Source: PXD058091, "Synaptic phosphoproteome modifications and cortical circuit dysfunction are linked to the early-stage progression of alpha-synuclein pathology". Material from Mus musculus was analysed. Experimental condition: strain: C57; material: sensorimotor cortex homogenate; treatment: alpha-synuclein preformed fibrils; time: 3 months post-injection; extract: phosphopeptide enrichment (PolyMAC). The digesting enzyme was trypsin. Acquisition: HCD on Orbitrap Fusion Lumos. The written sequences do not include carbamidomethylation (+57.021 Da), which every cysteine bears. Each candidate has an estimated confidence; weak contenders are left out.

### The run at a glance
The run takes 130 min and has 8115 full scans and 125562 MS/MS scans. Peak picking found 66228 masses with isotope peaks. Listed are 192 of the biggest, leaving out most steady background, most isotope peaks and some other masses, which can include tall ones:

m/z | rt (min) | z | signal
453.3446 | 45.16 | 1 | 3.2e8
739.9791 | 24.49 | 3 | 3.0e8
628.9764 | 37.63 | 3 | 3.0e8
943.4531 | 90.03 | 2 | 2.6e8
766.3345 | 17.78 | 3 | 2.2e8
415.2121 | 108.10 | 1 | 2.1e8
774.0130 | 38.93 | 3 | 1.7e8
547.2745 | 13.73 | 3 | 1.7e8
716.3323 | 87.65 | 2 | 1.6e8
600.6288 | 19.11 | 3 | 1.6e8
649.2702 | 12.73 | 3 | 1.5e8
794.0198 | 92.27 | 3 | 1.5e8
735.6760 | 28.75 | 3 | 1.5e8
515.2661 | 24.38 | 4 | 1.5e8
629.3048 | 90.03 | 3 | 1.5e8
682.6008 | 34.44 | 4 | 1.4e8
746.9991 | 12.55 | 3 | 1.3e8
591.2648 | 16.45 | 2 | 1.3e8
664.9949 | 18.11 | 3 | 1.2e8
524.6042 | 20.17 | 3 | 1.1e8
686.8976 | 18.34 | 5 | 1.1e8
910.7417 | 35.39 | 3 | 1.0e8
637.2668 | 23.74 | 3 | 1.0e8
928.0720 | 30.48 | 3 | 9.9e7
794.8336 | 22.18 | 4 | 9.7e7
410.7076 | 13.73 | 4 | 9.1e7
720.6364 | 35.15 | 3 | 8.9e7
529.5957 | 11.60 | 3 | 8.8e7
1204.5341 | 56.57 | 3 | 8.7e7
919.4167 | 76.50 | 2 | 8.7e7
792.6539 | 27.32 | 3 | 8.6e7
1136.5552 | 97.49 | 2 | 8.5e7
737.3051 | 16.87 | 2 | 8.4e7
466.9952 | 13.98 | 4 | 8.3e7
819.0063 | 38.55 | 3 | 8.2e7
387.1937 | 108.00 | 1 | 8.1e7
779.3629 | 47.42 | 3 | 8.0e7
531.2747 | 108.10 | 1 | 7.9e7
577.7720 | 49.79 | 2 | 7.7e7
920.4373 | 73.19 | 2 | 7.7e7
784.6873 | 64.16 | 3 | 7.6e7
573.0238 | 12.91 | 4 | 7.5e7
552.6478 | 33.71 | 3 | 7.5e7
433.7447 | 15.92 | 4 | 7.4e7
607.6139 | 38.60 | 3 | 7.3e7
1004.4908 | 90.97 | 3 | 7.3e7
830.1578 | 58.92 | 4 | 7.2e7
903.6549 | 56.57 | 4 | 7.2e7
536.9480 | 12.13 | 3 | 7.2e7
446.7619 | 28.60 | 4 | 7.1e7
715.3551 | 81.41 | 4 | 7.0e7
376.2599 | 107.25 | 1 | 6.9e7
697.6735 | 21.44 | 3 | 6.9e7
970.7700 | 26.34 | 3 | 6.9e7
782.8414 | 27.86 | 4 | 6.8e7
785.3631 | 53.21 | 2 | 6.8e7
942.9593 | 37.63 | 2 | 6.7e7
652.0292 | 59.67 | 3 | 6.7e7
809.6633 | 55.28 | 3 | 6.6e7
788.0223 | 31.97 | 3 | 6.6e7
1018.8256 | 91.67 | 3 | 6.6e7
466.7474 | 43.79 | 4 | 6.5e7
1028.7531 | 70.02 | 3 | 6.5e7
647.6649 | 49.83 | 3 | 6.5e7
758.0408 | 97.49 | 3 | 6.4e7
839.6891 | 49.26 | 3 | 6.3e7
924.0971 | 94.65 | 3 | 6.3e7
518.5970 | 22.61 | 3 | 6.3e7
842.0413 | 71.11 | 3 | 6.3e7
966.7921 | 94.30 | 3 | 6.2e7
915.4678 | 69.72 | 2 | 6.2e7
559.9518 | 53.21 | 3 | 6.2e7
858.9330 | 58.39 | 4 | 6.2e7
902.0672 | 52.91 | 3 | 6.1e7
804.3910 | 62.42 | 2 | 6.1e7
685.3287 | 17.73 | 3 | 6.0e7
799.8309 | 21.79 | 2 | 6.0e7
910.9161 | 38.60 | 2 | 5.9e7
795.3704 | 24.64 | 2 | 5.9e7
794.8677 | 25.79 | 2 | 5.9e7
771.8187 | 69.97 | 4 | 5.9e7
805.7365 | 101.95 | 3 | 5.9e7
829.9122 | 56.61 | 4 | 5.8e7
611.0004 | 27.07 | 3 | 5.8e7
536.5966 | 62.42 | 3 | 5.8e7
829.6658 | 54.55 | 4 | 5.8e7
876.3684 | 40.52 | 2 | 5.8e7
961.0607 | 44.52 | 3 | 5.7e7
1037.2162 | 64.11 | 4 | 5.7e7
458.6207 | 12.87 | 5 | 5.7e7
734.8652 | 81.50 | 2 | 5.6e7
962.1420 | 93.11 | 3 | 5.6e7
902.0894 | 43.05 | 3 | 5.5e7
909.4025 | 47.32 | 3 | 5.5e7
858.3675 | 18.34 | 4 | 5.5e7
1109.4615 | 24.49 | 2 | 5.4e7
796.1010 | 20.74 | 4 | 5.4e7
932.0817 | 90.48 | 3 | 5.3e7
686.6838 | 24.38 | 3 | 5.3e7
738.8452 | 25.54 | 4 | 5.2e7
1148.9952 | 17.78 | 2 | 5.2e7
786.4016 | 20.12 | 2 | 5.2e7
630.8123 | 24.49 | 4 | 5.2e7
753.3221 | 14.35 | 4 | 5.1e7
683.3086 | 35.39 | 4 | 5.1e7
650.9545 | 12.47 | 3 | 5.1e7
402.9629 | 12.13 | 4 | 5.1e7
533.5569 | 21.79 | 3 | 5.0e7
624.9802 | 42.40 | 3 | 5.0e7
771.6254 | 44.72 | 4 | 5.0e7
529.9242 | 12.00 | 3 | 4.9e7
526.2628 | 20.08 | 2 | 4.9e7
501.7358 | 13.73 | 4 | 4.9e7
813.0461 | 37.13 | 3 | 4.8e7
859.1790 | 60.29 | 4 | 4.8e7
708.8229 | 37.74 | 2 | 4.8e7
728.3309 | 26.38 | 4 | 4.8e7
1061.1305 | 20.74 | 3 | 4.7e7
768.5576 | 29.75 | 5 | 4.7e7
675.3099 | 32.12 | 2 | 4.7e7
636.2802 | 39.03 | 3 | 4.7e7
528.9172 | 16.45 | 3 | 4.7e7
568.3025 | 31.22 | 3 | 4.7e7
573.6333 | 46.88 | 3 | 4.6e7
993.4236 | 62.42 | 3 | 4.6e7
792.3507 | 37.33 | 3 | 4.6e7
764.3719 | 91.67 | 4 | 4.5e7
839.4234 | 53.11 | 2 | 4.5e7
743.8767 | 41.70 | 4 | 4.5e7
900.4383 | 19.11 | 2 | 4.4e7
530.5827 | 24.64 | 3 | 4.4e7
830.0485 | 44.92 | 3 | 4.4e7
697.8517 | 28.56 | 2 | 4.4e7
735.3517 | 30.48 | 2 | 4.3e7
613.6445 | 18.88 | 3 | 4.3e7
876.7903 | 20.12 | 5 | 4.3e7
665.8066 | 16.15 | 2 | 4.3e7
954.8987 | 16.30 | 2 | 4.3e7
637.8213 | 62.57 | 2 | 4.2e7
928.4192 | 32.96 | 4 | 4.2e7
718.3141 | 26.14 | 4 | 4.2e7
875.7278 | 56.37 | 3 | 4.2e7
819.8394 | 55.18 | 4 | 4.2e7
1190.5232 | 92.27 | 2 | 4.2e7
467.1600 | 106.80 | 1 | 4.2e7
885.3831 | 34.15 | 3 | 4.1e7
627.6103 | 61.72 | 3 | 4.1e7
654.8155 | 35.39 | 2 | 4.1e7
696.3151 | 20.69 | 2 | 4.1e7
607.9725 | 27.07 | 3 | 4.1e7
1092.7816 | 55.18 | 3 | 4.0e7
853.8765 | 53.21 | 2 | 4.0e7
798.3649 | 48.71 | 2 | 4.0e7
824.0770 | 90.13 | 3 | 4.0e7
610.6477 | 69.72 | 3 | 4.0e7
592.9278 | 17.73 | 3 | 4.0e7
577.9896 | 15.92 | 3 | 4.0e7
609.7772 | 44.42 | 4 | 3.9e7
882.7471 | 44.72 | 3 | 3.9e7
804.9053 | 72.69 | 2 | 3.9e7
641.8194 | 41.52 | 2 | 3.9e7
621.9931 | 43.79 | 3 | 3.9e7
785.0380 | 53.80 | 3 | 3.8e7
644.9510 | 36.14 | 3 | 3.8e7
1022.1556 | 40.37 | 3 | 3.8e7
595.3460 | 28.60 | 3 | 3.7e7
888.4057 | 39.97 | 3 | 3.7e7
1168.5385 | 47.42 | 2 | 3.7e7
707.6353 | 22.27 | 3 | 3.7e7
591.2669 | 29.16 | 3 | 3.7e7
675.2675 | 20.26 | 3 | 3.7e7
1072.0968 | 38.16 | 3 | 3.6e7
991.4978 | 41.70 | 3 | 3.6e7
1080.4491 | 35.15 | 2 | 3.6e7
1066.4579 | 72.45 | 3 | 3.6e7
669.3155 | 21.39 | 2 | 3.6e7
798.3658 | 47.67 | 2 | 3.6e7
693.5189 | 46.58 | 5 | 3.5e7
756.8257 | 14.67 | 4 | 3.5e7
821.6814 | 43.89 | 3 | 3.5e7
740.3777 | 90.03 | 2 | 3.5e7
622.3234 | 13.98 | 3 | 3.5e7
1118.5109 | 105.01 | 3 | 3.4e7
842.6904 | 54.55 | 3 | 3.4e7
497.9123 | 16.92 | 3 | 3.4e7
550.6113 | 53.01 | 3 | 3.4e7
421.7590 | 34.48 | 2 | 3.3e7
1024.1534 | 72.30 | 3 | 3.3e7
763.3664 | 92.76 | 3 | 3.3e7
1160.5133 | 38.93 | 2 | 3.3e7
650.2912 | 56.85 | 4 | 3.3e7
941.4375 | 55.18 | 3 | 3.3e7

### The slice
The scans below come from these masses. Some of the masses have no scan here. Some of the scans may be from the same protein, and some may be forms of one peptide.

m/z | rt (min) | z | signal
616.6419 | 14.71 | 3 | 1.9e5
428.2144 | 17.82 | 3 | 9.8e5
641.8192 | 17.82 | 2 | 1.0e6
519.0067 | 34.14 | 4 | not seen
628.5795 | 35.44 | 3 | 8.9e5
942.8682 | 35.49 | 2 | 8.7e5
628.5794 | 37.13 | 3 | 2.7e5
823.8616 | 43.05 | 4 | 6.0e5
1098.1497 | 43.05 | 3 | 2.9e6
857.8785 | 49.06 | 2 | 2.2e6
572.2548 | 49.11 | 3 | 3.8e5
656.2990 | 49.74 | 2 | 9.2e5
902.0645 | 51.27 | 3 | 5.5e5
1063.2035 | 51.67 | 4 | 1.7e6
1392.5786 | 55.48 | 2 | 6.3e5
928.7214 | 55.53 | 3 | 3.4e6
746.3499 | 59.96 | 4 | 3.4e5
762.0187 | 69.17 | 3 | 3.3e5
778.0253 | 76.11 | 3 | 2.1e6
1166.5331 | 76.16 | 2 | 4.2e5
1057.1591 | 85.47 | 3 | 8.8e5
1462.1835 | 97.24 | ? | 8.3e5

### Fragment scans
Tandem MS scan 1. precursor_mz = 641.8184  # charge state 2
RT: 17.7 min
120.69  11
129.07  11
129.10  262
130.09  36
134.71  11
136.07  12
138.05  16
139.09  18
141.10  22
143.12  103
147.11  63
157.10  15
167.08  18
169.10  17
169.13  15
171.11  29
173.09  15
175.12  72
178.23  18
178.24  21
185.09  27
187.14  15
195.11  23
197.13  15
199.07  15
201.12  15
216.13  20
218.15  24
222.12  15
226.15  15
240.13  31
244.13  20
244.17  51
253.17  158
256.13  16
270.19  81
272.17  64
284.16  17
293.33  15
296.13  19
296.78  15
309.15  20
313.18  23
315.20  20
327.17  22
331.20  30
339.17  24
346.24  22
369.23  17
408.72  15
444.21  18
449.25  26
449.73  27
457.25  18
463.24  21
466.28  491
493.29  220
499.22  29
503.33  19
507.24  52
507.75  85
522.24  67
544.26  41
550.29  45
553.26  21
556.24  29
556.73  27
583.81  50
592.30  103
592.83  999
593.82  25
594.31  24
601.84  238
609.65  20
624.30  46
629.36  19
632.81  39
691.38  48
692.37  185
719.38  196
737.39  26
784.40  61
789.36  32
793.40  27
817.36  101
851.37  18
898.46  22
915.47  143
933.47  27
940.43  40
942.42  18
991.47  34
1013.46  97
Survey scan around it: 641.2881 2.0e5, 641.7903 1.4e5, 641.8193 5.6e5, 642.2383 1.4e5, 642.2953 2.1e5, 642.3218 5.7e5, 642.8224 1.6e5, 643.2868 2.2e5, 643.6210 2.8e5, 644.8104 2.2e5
What each peak is: 175.12 -> y1, 195.11 -> PP internal, 253.17 -> b2-NH3, 270.19 -> b2, 272.17 -> y2, 369.23 -> y3, 408.72 -> b8-H3PO4^2, 449.25 -> y4-NH3, 457.25 -> b9-H3PO4^2, 466.28 -> y4, 493.29 -> b5-H3PO4, 592.83 -> parent-H3PO4^2, 632.81 -> parent-H2O^2, 692.37 -> y6, 719.38 -> b7-H3PO4, 817.36 -> b7, 915.47 -> y9-H3PO4
Putative peptide: LRPGS[+79.9663]PEPPPR (prob. 0.99)
Source protein: Dendrin (Ddn, Q80TS7)

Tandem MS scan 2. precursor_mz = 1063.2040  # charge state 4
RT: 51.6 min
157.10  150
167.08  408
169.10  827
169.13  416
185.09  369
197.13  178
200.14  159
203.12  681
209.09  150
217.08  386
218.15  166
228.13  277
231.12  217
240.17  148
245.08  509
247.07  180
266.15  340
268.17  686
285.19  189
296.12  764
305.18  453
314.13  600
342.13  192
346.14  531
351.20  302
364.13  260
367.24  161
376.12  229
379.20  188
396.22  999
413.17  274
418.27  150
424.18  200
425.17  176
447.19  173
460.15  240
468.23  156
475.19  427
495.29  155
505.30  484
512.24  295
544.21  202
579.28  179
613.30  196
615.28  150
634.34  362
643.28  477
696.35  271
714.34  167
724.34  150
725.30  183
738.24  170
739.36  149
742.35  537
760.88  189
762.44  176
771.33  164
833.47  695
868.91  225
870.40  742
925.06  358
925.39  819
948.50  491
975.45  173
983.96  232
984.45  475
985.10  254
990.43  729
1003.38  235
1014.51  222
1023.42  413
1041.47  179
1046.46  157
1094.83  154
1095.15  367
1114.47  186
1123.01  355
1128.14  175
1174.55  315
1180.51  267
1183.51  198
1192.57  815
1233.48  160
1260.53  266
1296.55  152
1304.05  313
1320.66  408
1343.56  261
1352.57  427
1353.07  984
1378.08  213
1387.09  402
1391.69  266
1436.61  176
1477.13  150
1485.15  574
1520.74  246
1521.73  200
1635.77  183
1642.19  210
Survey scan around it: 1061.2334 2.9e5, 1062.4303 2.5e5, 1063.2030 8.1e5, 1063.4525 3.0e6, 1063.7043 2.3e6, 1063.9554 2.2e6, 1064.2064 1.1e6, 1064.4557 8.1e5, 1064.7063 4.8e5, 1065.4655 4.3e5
What each peak is: 157.10 -> PS-CO internal, 167.08 -> PS-H2O internal, 169.10 -> PA internal, 169.13 -> PV-CO internal, 185.09 -> PS internal, 197.13 -> PV internal, 200.14 -> y2-H2O, 203.12 -> a2, 217.08 -> SE internal, 218.15 -> y2, 228.13 -> VQ internal, 231.12 -> b2, 245.08 -> DE internal, 247.07 -> MD internal, 268.17 -> PAV internal, 296.12 -> PSE-H2O internal, 305.18 -> y3, 314.13 -> PSE internal, 342.13 -> DEP internal, 346.14 -> b3, 364.13 -> PVS[+79.9663] internal, 376.12 -> MDE internal, 396.22 -> PAVQ internal, 413.17 -> DEPA internal, 418.27 -> y4, 447.19 -> a4, 460.15 -> PSCD internal, 475.19 -> b4, 505.30 -> y5, 615.28 -> a6, 634.34 -> y6, 643.28 -> b6, 696.35 -> y13^2, 724.34 -> b7-H2O, 738.24 -> PSCDYD internal, 742.35 -> b7, 760.88 -> y14^2, 762.44 -> y7, 833.47 -> y8, 868.91 -> y16^2, 870.40 -> b8, 948.50 -> y9, 975.45 -> y18-NH3^2, 983.96 -> y18^2, 984.45 -> y18^2 iso1, 1041.47 -> y19^2, 1123.01 -> y20^2, 1174.55 -> y11-H2O, 1180.51 -> y21^2, 1192.57 -> y11, 1260.53 -> y22^2, 1304.05 -> y23^2, 1320.66 -> y12, 1343.56 -> y24-H2O^2, 1352.57 -> y24^2, 1353.07 -> y24^2 iso1, 1387.09 -> y25-H3PO4^2, 1391.69 -> y13, 1436.61 -> y26-H3PO4^2, 1485.15 -> y27-H3PO4^2, 1520.74 -> y14, 1635.77 -> y15, 1642.19 -> y29^2
Putative peptide: VMDEPAVQPSEPVS[+79.9663]PSCDYDTETDEAKEDDAKESLSAK (prob. 0.95)
Source protein: Diacylglycerol kinase eta (Dgkh, D3YXJ0)

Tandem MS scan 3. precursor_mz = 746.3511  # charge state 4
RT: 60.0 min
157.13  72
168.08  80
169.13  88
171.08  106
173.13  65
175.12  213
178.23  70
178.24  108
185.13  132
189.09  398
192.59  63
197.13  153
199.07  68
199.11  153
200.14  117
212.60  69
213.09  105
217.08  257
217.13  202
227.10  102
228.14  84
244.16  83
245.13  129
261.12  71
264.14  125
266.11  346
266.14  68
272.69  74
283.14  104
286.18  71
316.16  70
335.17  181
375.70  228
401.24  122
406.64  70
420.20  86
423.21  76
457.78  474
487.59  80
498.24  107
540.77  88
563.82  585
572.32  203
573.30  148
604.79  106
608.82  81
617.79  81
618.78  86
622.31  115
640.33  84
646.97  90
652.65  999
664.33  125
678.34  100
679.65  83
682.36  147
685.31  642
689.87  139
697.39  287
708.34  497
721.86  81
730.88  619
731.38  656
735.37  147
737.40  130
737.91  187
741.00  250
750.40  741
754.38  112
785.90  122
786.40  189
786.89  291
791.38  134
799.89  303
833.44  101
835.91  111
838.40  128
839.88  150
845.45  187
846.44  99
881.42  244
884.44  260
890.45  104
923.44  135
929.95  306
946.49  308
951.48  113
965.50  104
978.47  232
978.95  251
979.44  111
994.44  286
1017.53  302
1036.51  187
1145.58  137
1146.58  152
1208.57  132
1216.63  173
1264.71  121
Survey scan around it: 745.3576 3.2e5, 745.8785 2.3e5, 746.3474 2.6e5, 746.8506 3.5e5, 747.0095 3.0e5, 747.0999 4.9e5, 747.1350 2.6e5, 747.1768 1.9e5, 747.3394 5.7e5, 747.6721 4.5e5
What each peak is: 189.09 -> a2, 199.07 -> b2-H2O, 217.08 -> b2, 316.16 -> y9^3, 487.59 -> y14^3, 572.32 -> y5, 573.30 -> y11^2, 608.82 -> y12^2, 640.33 -> PVKEEG internal, 682.36 -> y13^2, 721.86 -> parent-H3PO4^4, 730.88 -> y14^2, 731.38 -> y14^2 iso1, 785.90 -> y15-H2O^2, 786.40 -> y15-NH3^2, 786.89 -> y15-NH3^2 iso1, 838.40 -> b8-H2O, 845.45 -> y8, 946.49 -> y9, 1017.53 -> y10, 1145.58 -> y11, 1146.58 -> y11 iso1, 1216.63 -> y12
Putative peptide: SEPVKEEGS[+79.9663]ELEQPFAQATSSVGPDRK (prob. 0.60); else S[+79.9663]EPVKEEGSELEQPFAQATSSVGPDRK (prob. 0.30)
Positional isomers that this scan does not fully resolve.
Source protein: Scaffold attachment factor B1 (Safb, D3YXK2) (or a close relative)

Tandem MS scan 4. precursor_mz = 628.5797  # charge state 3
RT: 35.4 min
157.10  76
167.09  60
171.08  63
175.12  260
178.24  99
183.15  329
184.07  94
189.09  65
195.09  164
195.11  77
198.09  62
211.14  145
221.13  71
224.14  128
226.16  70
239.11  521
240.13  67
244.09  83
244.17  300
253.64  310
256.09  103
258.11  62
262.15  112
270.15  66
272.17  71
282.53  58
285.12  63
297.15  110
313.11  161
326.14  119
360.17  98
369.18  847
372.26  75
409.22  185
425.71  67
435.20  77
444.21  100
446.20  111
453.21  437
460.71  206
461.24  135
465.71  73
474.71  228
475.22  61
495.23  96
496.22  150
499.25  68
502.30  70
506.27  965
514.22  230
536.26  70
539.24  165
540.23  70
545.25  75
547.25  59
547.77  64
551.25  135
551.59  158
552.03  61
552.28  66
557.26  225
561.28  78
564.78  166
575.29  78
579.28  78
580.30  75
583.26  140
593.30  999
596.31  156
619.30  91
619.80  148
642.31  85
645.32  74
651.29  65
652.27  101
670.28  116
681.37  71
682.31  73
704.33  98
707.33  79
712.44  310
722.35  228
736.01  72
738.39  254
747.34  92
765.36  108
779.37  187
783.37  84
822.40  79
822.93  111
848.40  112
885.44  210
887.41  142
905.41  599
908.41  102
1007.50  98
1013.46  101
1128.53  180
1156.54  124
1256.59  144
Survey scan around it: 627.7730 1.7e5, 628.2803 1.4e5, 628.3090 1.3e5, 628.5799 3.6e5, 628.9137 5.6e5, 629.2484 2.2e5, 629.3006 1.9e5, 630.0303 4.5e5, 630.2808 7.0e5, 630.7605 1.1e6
What each peak is: 175.12 -> y1, 239.11 -> b2, 253.64 -> y4^2, 262.15 -> y2, 297.15 -> y5^2, 326.14 -> b3, 409.22 -> y3, 453.21 -> y9-H3PO4^2, 496.22 -> b5-H2O, 506.27 -> y4, 514.22 -> b5, 575.29 -> y5-H2O, 593.30 -> y5, 670.28 -> b7-H3PO4, 704.33 -> y6-H2O, 722.35 -> y6, 779.37 -> y7, 783.37 -> b8-H3PO4, 905.41 -> y9-H3PO4
Putative peptide: THSTSS[+79.9663]SIGS[+79.9663]GESPFSR (prob. 0.55); else THSTSSS[+79.9663]IGS[+79.9663]GESPFSR (prob. 0.30); else THSTS[+79.9663]SSIGS[+79.9663]GESPFSR (prob. 0.05); else THST[+79.9663]SSSIGS[+79.9663]GESPFSR (prob. 0.05)
Positional isomers that this scan does not fully resolve.
Source protein: Protein NDRG3 (Ndrg3, Q9QYF9)

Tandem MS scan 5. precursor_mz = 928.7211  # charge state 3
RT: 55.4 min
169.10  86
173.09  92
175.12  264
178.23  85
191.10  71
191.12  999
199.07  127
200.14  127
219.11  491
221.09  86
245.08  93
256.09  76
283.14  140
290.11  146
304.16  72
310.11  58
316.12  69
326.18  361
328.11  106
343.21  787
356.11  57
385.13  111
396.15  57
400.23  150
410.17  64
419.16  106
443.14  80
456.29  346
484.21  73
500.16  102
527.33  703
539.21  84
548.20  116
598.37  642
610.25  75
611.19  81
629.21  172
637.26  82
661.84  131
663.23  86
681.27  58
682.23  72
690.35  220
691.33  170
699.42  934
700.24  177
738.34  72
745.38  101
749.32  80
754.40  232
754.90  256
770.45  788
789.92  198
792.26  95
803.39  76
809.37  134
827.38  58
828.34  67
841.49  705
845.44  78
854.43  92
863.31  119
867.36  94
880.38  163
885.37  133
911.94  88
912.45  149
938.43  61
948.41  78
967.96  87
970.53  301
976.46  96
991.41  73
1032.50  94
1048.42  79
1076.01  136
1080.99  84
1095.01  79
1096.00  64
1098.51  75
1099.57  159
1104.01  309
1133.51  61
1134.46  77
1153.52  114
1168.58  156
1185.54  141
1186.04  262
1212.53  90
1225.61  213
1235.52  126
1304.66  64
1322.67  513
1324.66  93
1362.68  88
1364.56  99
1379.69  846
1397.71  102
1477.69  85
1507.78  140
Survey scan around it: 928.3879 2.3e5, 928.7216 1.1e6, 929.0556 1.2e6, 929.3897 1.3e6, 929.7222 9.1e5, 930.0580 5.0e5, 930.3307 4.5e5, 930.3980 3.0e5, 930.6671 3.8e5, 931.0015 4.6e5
What each peak is: 169.10 -> PA internal, 173.09 -> AT internal, 175.12 -> y1, 191.12 -> a2, 200.14 -> AK internal, 219.11 -> b2, 221.09 -> YG internal, 245.08 -> ED internal, 326.18 -> y3-NH3, 343.21 -> y3, 456.29 -> y4, 527.33 -> y5, 598.37 -> y6, 637.26 -> b6-H3PO4, 661.84 -> y14-H3PO4^2, 690.35 -> y15-H3PO4^2, 699.42 -> y7, 754.40 -> y16-H3PO4^2, 754.90 -> y16-H3PO4^2 iso1, 770.45 -> y8, 789.92 -> y17-H3PO4^2, 841.49 -> y9, 911.94 -> y19-H3PO4^2, 912.45 -> y19-H3PO4^2 iso1, 970.53 -> y10, 976.46 -> y20-H3PO4^2, 1099.57 -> y11, 1225.61 -> y13-H3PO4, 1322.67 -> y14-H3PO4, 1379.69 -> y15-H3PO4, 1507.78 -> y16-H3PO4
Putative peptide: AFYGS[+79.9663]EEDEAKGPGS[+79.9663]EEAATAALPAR (prob. 0.99)
Source protein: AP-3 complex subunit beta-2 (Ap3b2, Q9JME5)

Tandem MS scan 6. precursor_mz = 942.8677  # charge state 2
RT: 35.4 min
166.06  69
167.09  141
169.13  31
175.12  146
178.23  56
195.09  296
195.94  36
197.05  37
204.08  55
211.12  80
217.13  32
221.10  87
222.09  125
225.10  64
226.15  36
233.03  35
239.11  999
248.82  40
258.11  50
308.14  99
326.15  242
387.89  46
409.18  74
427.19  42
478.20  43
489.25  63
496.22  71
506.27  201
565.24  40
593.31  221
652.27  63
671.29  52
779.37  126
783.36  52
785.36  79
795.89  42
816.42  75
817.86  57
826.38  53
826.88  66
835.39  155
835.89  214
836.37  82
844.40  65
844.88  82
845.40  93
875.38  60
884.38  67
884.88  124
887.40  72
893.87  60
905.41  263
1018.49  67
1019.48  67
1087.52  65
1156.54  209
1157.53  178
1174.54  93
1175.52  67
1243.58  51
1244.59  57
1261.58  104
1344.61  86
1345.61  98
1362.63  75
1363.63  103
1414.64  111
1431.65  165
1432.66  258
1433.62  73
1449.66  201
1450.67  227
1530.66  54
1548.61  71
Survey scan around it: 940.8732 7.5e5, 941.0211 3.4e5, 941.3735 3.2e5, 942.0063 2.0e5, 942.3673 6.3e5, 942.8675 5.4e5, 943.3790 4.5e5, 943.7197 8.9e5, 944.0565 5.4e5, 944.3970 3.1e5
What each peak is: 175.12 -> y1, 211.12 -> a2, 221.10 -> b2-H2O, 239.11 -> b2, 308.14 -> b3-H2O, 326.15 -> b3, 409.18 -> b4-H2O, 427.19 -> b4, 489.25 -> y4-NH3, 496.22 -> b5-H3PO4, 506.27 -> y4, 593.31 -> y5, 779.37 -> y7, 783.36 -> b8-H3PO4, 905.41 -> y9-H3PO4, 1018.49 -> y10-H3PO4
Putative peptide: THSTS[+79.9663]SSIGS[+79.9663]GESPFSR picked at isotope +1 (prob. 0.45); else THSTSSS[+79.9663]IGS[+79.9663]GESPFSR picked at isotope +1 (prob. 0.25); else THSTSS[+79.9663]SIGS[+79.9663]GESPFSR picked at isotope +1 (prob. 0.25)
Positional isomers that this scan does not fully resolve.
Source protein: Protein NDRG3 (Ndrg3, Q9QYF9)

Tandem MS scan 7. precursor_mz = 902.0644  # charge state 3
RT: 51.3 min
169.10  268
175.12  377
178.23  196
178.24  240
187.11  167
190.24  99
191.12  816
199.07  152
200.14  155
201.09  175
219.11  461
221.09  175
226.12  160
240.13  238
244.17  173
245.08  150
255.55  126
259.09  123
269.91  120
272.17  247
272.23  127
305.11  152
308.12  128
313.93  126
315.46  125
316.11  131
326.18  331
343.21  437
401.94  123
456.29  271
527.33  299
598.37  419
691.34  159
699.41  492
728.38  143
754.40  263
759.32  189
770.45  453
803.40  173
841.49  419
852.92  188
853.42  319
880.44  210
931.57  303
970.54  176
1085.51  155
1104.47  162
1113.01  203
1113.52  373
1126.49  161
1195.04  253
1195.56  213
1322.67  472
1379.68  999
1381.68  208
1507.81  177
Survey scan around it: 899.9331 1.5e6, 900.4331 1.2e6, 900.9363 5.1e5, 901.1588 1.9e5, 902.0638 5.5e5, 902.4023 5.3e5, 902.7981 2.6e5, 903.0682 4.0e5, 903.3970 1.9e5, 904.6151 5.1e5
Relative to scan 5, the neutral mass is about 79.97 Da lighter. Shared peaks include scan 5's y3, y4, y5, y6, y7, y8, y9 and y10.
What each peak is: 169.10 -> PA internal, 175.12 -> y1, 191.12 -> a2, 200.14 -> AK internal, 201.09 -> EA internal, 219.11 -> b2, 221.09 -> YG internal, 245.08 -> ED internal, 259.09 -> EE internal, 308.12 -> YGS internal, 316.11 -> DEA internal, 326.18 -> y3-NH3, 343.21 -> y3, 456.29 -> y4, 527.33 -> y5, 598.37 -> y6, 699.41 -> y7, 754.40 -> y16-H3PO4^2, 770.45 -> y8, 803.40 -> y16^2, 841.49 -> y9, 970.54 -> y10, 1113.01 -> y23-H3PO4^2, 1322.67 -> y14-H3PO4, 1379.68 -> y15-H3PO4, 1507.81 -> y16-H3PO4
Putative peptide: AFYGSEEDEAKGPGS[+79.9663]EEAATAALPAR (prob. 0.99)
Source protein: AP-3 complex subunit beta-2 (Ap3b2, Q9JME5)

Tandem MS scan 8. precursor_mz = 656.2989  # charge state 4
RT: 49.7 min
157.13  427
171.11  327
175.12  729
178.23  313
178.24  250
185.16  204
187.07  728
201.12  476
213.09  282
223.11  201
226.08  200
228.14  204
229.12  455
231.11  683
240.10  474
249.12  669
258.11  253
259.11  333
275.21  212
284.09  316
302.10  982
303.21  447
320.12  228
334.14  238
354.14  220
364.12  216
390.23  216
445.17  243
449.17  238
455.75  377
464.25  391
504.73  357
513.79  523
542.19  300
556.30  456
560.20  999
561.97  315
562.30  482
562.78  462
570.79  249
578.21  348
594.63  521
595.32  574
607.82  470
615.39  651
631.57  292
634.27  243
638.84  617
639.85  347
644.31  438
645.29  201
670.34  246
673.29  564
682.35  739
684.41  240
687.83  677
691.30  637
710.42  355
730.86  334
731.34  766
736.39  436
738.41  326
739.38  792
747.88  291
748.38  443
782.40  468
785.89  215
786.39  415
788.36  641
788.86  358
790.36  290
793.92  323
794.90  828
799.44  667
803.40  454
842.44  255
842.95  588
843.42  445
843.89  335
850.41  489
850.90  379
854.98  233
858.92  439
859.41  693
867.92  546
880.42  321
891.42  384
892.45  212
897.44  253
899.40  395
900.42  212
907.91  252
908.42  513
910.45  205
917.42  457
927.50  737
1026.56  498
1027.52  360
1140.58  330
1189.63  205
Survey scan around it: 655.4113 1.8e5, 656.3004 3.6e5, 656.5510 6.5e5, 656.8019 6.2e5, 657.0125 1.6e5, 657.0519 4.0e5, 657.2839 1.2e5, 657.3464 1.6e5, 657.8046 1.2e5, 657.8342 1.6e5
What each peak is: 175.12 -> y1, 187.07 -> GE internal, 201.12 -> DL-CO internal, 228.14 -> VQ internal, 229.12 -> DL internal, 240.10 -> EQ-H2O internal, 249.12 -> a2, 258.11 -> EQ internal, 259.11 -> b2-H2O, 284.09 -> GED-H2O internal, 302.10 -> GED internal, 303.21 -> y2, 334.14 -> b3, 445.17 -> b4-H2O, 449.17 -> FGED internal, 464.25 -> y8-H3PO4^2, 504.73 -> y8-NH3^2, 513.79 -> y9-H3PO4^2, 560.20 -> b5-H2O, 562.78 -> y9^2, 578.21 -> b5, 595.32 -> y10-H3PO4^2, 615.39 -> y5, 638.84 -> y11-H3PO4^2, 644.31 -> y10^2, 673.29 -> b6-H2O, 682.35 -> y12-H3PO4^2, 684.41 -> y6-H3PO4, 687.83 -> y11^2, 691.30 -> b6, 731.34 -> y12^2, 739.38 -> y13-H3PO4^2, 782.40 -> y6, 788.36 -> y13^2, 790.36 -> b7, 799.44 -> y7-H3PO4, 803.40 -> y14-H3PO4^2, 843.89 -> y14-NH3^2, 867.92 -> y15-H3PO4^2, 897.44 -> y7, 907.91 -> y15-H2O^2, 908.42 -> y15-NH3^2, 927.50 -> y8-H3PO4, 1026.56 -> y9-H3PO4, 1189.63 -> y10-H3PO4
Putative peptide: EFGEDLVEQNSSYVQDS[+79.9663]PSKKR (prob. 0.98)
Source protein: mRNA cap guanine-N(7) methyltransferase (Rnmt, Q9D0L8)

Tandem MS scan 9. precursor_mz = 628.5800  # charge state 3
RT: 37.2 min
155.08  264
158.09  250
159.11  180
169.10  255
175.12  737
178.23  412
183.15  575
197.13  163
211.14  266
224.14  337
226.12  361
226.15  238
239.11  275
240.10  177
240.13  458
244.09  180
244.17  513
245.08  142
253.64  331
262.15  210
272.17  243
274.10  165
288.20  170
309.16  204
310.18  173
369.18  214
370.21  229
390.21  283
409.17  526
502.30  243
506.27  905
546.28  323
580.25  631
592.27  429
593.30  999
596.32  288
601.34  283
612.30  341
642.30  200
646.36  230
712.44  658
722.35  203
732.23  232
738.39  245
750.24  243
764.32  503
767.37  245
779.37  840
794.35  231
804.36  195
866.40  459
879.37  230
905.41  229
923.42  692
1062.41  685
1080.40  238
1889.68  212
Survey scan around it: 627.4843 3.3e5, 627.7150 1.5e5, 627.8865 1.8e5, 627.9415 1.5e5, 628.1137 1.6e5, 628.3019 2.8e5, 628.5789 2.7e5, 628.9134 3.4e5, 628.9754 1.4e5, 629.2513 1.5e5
What each peak is: 158.09 -> y1-NH3, 175.12 -> y1, 239.11 -> b2, 253.64 -> y4^2, 262.15 -> y2, 274.10 -> SGE internal, 506.27 -> y4, 593.30 -> y5, 722.35 -> y6, 750.24 -> b7-H3PO4, 779.37 -> y7, 866.40 -> y8, 905.41 -> y9-H2O, 923.42 -> y9
Putative peptide: THSTS[+79.9663]S[+79.9663]SIGSGESPFSR (prob. 0.15); else THS[+79.9663]TSS[+79.9663]SIGSGESPFSR (prob. 0.15); else THS[+79.9663]TS[+79.9663]SSIGSGESPFSR (prob. 0.10); else THS[+79.9663]TSSS[+79.9663]IGSGESPFSR (prob. 0.10)
Positional isomers that this scan does not fully resolve.
Source protein: Protein NDRG3 (Ndrg3, Q9QYF9), if the peptide is right

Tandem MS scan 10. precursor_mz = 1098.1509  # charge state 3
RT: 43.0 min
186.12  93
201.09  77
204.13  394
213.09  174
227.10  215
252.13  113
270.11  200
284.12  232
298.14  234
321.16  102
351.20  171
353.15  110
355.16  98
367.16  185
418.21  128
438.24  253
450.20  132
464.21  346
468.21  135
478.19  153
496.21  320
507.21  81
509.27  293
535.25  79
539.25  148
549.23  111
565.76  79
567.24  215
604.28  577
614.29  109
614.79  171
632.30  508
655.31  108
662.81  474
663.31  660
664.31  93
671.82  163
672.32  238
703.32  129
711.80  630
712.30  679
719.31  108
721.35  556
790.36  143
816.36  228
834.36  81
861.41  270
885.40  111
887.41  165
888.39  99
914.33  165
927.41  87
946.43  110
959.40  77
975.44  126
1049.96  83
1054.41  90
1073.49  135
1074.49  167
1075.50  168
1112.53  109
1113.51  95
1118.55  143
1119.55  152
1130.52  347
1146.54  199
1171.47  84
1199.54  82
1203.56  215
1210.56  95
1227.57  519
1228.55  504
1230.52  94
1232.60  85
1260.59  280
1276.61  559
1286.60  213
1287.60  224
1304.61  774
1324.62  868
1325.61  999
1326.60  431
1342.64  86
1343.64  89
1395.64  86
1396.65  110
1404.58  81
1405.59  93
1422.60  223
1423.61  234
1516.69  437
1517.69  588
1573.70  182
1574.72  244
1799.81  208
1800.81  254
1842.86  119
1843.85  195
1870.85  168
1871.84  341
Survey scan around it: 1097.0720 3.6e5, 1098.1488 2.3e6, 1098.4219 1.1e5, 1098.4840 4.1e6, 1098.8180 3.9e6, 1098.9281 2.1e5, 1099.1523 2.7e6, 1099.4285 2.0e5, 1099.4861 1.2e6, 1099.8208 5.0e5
What each peak is: 186.12 -> y2-H2O, 201.09 -> EA internal, 204.13 -> y2, 213.09 -> PD internal, 227.10 -> PE internal, 252.13 -> PPG internal, 270.11 -> PDG internal, 284.12 -> GPE internal, 298.14 -> PEA internal, 351.20 -> y3, 355.16 -> GPEA internal, 367.16 -> PDGP internal, 438.24 -> y4, 464.21 -> PPGPD internal, 496.21 -> PDGPE internal, 509.27 -> y5, 565.76 -> y12-H3PO4^2, 567.24 -> PDGPEA internal, 614.29 -> b6-H2O, 632.30 -> b6, 662.81 -> y14-H3PO4^2, 663.31 -> y14-H3PO4^2 iso1, 711.80 -> y14^2, 712.30 -> y14^2 iso1, 721.35 -> y7, 861.41 -> y9-H3PO4, 927.41 -> b20-NH3^2, 959.40 -> y9, 1073.49 -> y11-H3PO4, 1074.49 -> y11-H3PO4 iso1, 1075.50 -> b11, 1118.55 -> a12, 1119.55 -> a12 iso1, 1130.52 -> y12-H3PO4, 1146.54 -> b12, 1171.47 -> y11, 1203.56 -> b13, 1227.57 -> y13-H3PO4, 1276.61 -> a14, 1286.60 -> b14-H2O, 1287.60 -> b14-H2O iso1, 1304.61 -> b14, 1324.62 -> y14-H3PO4, 1325.61 -> y14-H3PO4 iso1, 1404.58 -> y14-H2O, 1405.59 -> y14-H2O iso1, 1422.60 -> y14, 1423.61 -> y14 iso1, 1516.69 -> b16, 1517.69 -> b16 iso1, 1573.70 -> b17, 1574.72 -> b17 iso1, 1799.81 -> b19, 1800.81 -> b19 iso1, 1842.86 -> a20, 1843.85 -> a20 iso1, 1870.85 -> b20, 1871.84 -> b20 iso1
Putative peptide: SSTEARPGTSTAGTPDGPEAPPGPDAS[+79.9663]PDASFGK (prob. 0.99)
Source protein: Membrane-associated phosphatidylinositol transfer protein 1 (Pitpnm1, O35954)

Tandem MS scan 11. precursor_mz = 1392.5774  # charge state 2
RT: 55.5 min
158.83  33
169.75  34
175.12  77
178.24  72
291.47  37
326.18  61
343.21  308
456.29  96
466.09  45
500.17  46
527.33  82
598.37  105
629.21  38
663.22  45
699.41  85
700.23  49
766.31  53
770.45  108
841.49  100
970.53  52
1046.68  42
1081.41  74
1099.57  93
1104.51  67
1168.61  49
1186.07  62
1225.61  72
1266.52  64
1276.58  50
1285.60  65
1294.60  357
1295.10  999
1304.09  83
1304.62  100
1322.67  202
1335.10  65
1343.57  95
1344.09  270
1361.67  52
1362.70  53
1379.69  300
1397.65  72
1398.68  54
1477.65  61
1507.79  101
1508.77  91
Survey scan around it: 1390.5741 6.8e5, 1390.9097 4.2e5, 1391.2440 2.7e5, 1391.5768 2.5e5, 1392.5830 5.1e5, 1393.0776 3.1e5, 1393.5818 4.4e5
The same neutral mass as scan 5, at another charge and at about the same time. Shared peaks include that scan's y4, y5, y6, y7, y8, y9, y10 and y11.
What each peak is: 175.12 -> y1, 326.18 -> y3-NH3, 343.21 -> y3, 456.29 -> y4, 527.33 -> y5, 598.37 -> y6, 699.41 -> y7, 766.31 -> b7-H3PO4, 770.45 -> y8, 841.49 -> y9, 970.53 -> y10, 1081.41 -> b10-H3PO4, 1099.57 -> y11, 1168.61 -> y12-H3PO4, 1225.61 -> y13-H3PO4, 1266.52 -> b12-H3PO4, 1322.67 -> y14-H3PO4, 1343.57 -> parent-H3PO4^2, 1379.69 -> y15-H3PO4, 1477.65 -> y15, 1507.79 -> y16-H3PO4
Putative peptide: AFYGS[+79.9663]EEDEAKGPGS[+79.9663]EEAATAALPAR (prob. 0.99)
Source protein: AP-3 complex subunit beta-2 (Ap3b2, Q9JME5)

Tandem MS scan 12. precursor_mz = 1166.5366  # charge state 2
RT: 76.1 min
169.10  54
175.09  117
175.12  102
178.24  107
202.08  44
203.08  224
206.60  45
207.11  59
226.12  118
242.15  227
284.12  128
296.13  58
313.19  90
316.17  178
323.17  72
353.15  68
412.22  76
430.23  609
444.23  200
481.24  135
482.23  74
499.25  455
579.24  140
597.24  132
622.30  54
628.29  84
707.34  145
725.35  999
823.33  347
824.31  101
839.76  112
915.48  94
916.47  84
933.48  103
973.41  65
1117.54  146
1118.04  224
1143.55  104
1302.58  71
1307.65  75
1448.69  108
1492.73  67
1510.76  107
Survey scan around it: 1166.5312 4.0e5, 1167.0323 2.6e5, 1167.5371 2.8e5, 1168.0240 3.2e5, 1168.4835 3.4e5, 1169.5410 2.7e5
What each peak is: 175.09 -> a2, 203.08 -> b2, 242.15 -> IQ internal, 284.12 -> PGE internal, 313.19 -> AIQ internal, 316.17 -> b3, 412.22 -> y4-H2O, 430.23 -> y4, 444.23 -> b4, 499.25 -> y5-H3PO4, 628.29 -> y6-H3PO4, 725.35 -> y7-H3PO4, 823.33 -> y7, 915.48 -> b8-H2O, 916.47 -> b8-NH3, 933.48 -> b8, 1117.54 -> parent-H3PO4^2, 1118.04 -> parent-H3PO4^2 iso1, 1448.69 -> y13-H3PO4, 1492.73 -> b13-NH3
Putative peptide: MAIQVDKFNFESVPES[+79.9663]PGEK (prob. 0.90)
Source protein: Trafficking protein particle complex subunit 9 (Trappc9, Q3U0M1)

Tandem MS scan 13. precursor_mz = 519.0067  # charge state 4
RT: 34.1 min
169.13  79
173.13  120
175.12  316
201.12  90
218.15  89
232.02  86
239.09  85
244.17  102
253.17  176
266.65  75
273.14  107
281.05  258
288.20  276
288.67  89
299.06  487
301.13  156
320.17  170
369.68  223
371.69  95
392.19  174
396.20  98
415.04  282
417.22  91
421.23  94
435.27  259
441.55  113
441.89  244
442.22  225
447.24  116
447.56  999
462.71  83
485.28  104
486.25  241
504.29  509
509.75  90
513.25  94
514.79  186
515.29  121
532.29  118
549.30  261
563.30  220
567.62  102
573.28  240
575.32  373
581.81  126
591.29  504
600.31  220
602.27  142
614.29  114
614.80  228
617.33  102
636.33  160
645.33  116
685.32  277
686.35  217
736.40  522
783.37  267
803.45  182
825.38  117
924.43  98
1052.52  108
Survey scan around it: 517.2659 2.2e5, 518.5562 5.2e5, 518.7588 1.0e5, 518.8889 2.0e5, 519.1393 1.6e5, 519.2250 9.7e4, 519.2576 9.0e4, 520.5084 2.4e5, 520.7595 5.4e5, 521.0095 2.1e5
What each peak is: 201.12 -> y2-NH3, 218.15 -> y2, 320.17 -> b2, 396.20 -> b7^2, 417.22 -> b3, 486.25 -> b4-H2O, 514.79 -> y9^2, 549.30 -> y10-H3PO4^2, 573.28 -> b5-H2O, 591.29 -> b5, 636.33 -> y12-H3PO4^2, 685.32 -> y12^2, 736.40 -> y14-H3PO4^2, 803.45 -> y7
Putative peptide: RYPSSISSS[+79.9663]PQKDLTQAK (prob. 0.90)
Source protein: Ubiquitin-associated protein 2-like (Ubap2l, Q80X50)

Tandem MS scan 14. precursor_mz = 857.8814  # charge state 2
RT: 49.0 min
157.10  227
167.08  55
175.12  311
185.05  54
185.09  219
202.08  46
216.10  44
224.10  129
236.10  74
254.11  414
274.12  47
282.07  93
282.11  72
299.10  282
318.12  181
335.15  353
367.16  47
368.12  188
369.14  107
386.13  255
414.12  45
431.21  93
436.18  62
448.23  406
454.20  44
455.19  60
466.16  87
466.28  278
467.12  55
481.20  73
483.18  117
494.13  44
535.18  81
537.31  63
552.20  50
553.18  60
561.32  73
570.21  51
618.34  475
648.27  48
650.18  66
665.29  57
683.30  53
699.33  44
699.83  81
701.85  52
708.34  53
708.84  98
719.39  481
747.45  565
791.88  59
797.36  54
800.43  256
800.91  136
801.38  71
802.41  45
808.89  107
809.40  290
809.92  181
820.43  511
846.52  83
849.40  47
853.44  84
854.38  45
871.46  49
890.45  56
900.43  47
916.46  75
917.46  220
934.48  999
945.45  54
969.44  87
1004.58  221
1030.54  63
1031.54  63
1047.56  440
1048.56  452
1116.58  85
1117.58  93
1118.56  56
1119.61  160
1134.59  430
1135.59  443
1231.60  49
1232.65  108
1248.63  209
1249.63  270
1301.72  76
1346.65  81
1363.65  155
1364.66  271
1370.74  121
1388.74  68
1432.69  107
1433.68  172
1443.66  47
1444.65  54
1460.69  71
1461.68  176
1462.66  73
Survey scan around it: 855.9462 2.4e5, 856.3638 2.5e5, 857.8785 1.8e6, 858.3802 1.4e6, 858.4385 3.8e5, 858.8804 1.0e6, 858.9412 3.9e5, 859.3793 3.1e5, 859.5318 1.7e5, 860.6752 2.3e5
What each peak is: 157.10 -> a2, 167.08 -> b2-H2O, 175.12 -> y1, 185.09 -> b2, 202.08 -> NS internal, 216.10 -> NT internal, 254.11 -> b3-H3PO4, 274.12 -> IC internal, 318.12 -> y2-NH3, 335.15 -> y2, 369.14 -> b4-H3PO4, 431.21 -> y3-NH3, 448.23 -> y3, 467.12 -> b4, 483.18 -> b5-H3PO4, 494.13 -> PS[+79.9663]DN internal, 561.32 -> y4, 570.21 -> b6-H3PO4, 618.34 -> y5, 650.18 -> b6-H2O, 683.30 -> b7-H3PO4, 719.39 -> y6, 808.89 -> parent-H3PO4^2, 820.43 -> y7, 916.46 -> y8-H2O, 917.46 -> y8-NH3, 934.48 -> y8, 1047.56 -> y9, 1048.56 -> y9 iso1, 1116.58 -> y10-H2O, 1117.58 -> y10-H2O iso1, 1134.59 -> y10, 1135.59 -> y10 iso1, 1231.60 -> y11-NH3, 1248.63 -> y11, 1249.63 -> y11 iso1, 1363.65 -> y12, 1432.69 -> y13-H3PO4, 1433.68 -> y13-H3PO4 iso1
Putative peptide: SPS[+79.9663]DNSLNTTGIICR (prob. 0.90); else S[+79.9663]PSDNSLNTTGIICR (prob. 0.10)
Positional isomers that this scan does not fully resolve.
Source protein: Trafficking protein particle complex subunit 10 (Trappc10, Q3TLI0)

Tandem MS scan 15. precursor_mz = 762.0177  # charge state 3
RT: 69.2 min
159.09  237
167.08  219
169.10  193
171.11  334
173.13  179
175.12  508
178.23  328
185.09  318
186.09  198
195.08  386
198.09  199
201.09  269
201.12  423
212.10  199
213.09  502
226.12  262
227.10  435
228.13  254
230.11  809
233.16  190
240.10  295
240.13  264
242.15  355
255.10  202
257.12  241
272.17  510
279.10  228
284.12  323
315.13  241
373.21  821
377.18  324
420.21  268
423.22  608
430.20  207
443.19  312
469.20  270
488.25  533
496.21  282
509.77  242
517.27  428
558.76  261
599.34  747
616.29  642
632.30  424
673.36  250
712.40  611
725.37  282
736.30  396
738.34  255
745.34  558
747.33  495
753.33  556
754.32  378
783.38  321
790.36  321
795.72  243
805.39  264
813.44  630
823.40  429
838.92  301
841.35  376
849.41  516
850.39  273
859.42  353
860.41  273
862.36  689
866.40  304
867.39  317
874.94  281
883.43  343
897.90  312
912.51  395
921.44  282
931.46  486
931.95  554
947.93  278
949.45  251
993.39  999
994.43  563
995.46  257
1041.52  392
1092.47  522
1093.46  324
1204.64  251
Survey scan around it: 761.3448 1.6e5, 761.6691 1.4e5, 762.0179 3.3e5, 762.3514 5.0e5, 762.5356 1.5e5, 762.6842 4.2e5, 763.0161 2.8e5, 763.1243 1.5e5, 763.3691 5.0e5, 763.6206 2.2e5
What each peak is: 212.10 -> b2-H2O, 213.09 -> b2-NH3, 230.11 -> b2, 373.21 -> y3, 377.18 -> b3, 616.29 -> y5, 745.34 -> y6, 805.39 -> y14-H3PO4^2, 897.90 -> y15^2
Putative peptide: TQFLSPTQNES[+79.9663]LLEENPEK (prob. 0.75); else TQFLS[+79.9663]PTQNESLLEENPEK (prob. 0.10)
Positional isomers that this scan does not fully resolve.
Source protein: AP-3 complex subunit beta-2 (Ap3b2, Q9JME5)

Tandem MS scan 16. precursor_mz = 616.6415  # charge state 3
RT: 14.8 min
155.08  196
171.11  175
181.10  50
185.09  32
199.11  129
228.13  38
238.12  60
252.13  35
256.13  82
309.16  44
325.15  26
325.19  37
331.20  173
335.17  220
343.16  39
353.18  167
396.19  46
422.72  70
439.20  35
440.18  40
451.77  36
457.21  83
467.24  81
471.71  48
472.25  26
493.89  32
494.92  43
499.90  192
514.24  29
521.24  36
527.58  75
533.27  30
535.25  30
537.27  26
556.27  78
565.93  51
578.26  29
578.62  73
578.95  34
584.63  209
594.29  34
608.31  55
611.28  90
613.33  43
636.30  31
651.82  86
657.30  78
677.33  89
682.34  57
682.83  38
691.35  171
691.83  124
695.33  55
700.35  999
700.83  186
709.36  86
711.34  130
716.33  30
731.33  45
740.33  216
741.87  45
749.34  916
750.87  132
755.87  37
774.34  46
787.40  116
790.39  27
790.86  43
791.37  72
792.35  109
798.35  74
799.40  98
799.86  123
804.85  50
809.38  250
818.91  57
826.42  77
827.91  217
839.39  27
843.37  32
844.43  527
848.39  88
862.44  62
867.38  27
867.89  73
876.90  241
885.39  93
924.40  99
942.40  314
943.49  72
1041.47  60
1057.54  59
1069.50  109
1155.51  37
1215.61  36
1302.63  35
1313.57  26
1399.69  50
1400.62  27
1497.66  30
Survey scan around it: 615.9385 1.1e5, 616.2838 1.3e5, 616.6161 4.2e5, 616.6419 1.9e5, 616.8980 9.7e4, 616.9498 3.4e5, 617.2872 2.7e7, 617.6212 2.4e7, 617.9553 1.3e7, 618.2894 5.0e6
What each peak is: no assignments
Putative peptide: no reliable match

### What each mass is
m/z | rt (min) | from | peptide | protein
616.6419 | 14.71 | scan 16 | unknown | -
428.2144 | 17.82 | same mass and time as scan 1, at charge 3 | LRPGS[+79.9663]PEPPPR | Ddn
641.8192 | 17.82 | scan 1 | LRPGS[+79.9663]PEPPPR | Ddn
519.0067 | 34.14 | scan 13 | RYPSSISSS[+79.9663]PQKDLTQAK | Ubap2l
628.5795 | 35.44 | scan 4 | THSTSS[+79.9663]SIGS[+79.9663]GESPFSR (site uncertain) | Ndrg3
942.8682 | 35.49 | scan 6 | THSTS[+79.9663]SSIGS[+79.9663]GESPFSR picked at isotope +1 (site uncertain) | Ndrg3
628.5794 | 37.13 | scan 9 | THSTS[+79.9663]S[+79.9663]SIGSGESPFSR (only a guess) | Ndrg3, if the peptide is right
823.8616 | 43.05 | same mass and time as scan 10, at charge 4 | SSTEARPGTSTAGTPDGPEAPPGPDAS[+79.9663]PDASFGK | Pitpnm1
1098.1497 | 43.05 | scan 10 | SSTEARPGTSTAGTPDGPEAPPGPDAS[+79.9663]PDASFGK | Pitpnm1
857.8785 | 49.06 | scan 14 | SPS[+79.9663]DNSLNTTGIICR (site uncertain) | Trappc10
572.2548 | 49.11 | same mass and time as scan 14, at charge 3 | SPS[+79.9663]DNSLNTTGIICR (site uncertain) | Trappc10
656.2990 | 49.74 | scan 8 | EFGEDLVEQNSSYVQDS[+79.9663]PSKKR | Rnmt
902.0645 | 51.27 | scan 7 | AFYGSEEDEAKGPGS[+79.9663]EEAATAALPAR | Ap3b2
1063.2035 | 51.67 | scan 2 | VMDEPAVQPSEPVS[+79.9663]PSCDYDTETDEAKEDDAKESLSAK | Dgkh
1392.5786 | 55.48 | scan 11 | AFYGS[+79.9663]EEDEAKGPGS[+79.9663]EEAATAALPAR | Ap3b2
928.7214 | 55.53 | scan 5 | AFYGS[+79.9663]EEDEAKGPGS[+79.9663]EEAATAALPAR | Ap3b2
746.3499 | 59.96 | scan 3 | SEPVKEEGS[+79.9663]ELEQPFAQATSSVGPDRK (site uncertain) | Safb (or a close relative)
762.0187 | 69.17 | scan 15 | TQFLSPTQNES[+79.9663]LLEENPEK (site uncertain) | Ap3b2
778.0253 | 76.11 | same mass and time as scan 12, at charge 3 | MAIQVDKFNFESVPES[+79.9663]PGEK | Trappc9
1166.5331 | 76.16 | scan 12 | MAIQVDKFNFESVPES[+79.9663]PGEK | Trappc9
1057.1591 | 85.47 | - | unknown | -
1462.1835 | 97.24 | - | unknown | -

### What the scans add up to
- Scans 5, 7, 11 and 15: 2 peptides of AP-3 complex subunit beta-2 (Ap3b2, Q9JME5). These scans cover residues 249-293 of its 1082 residues.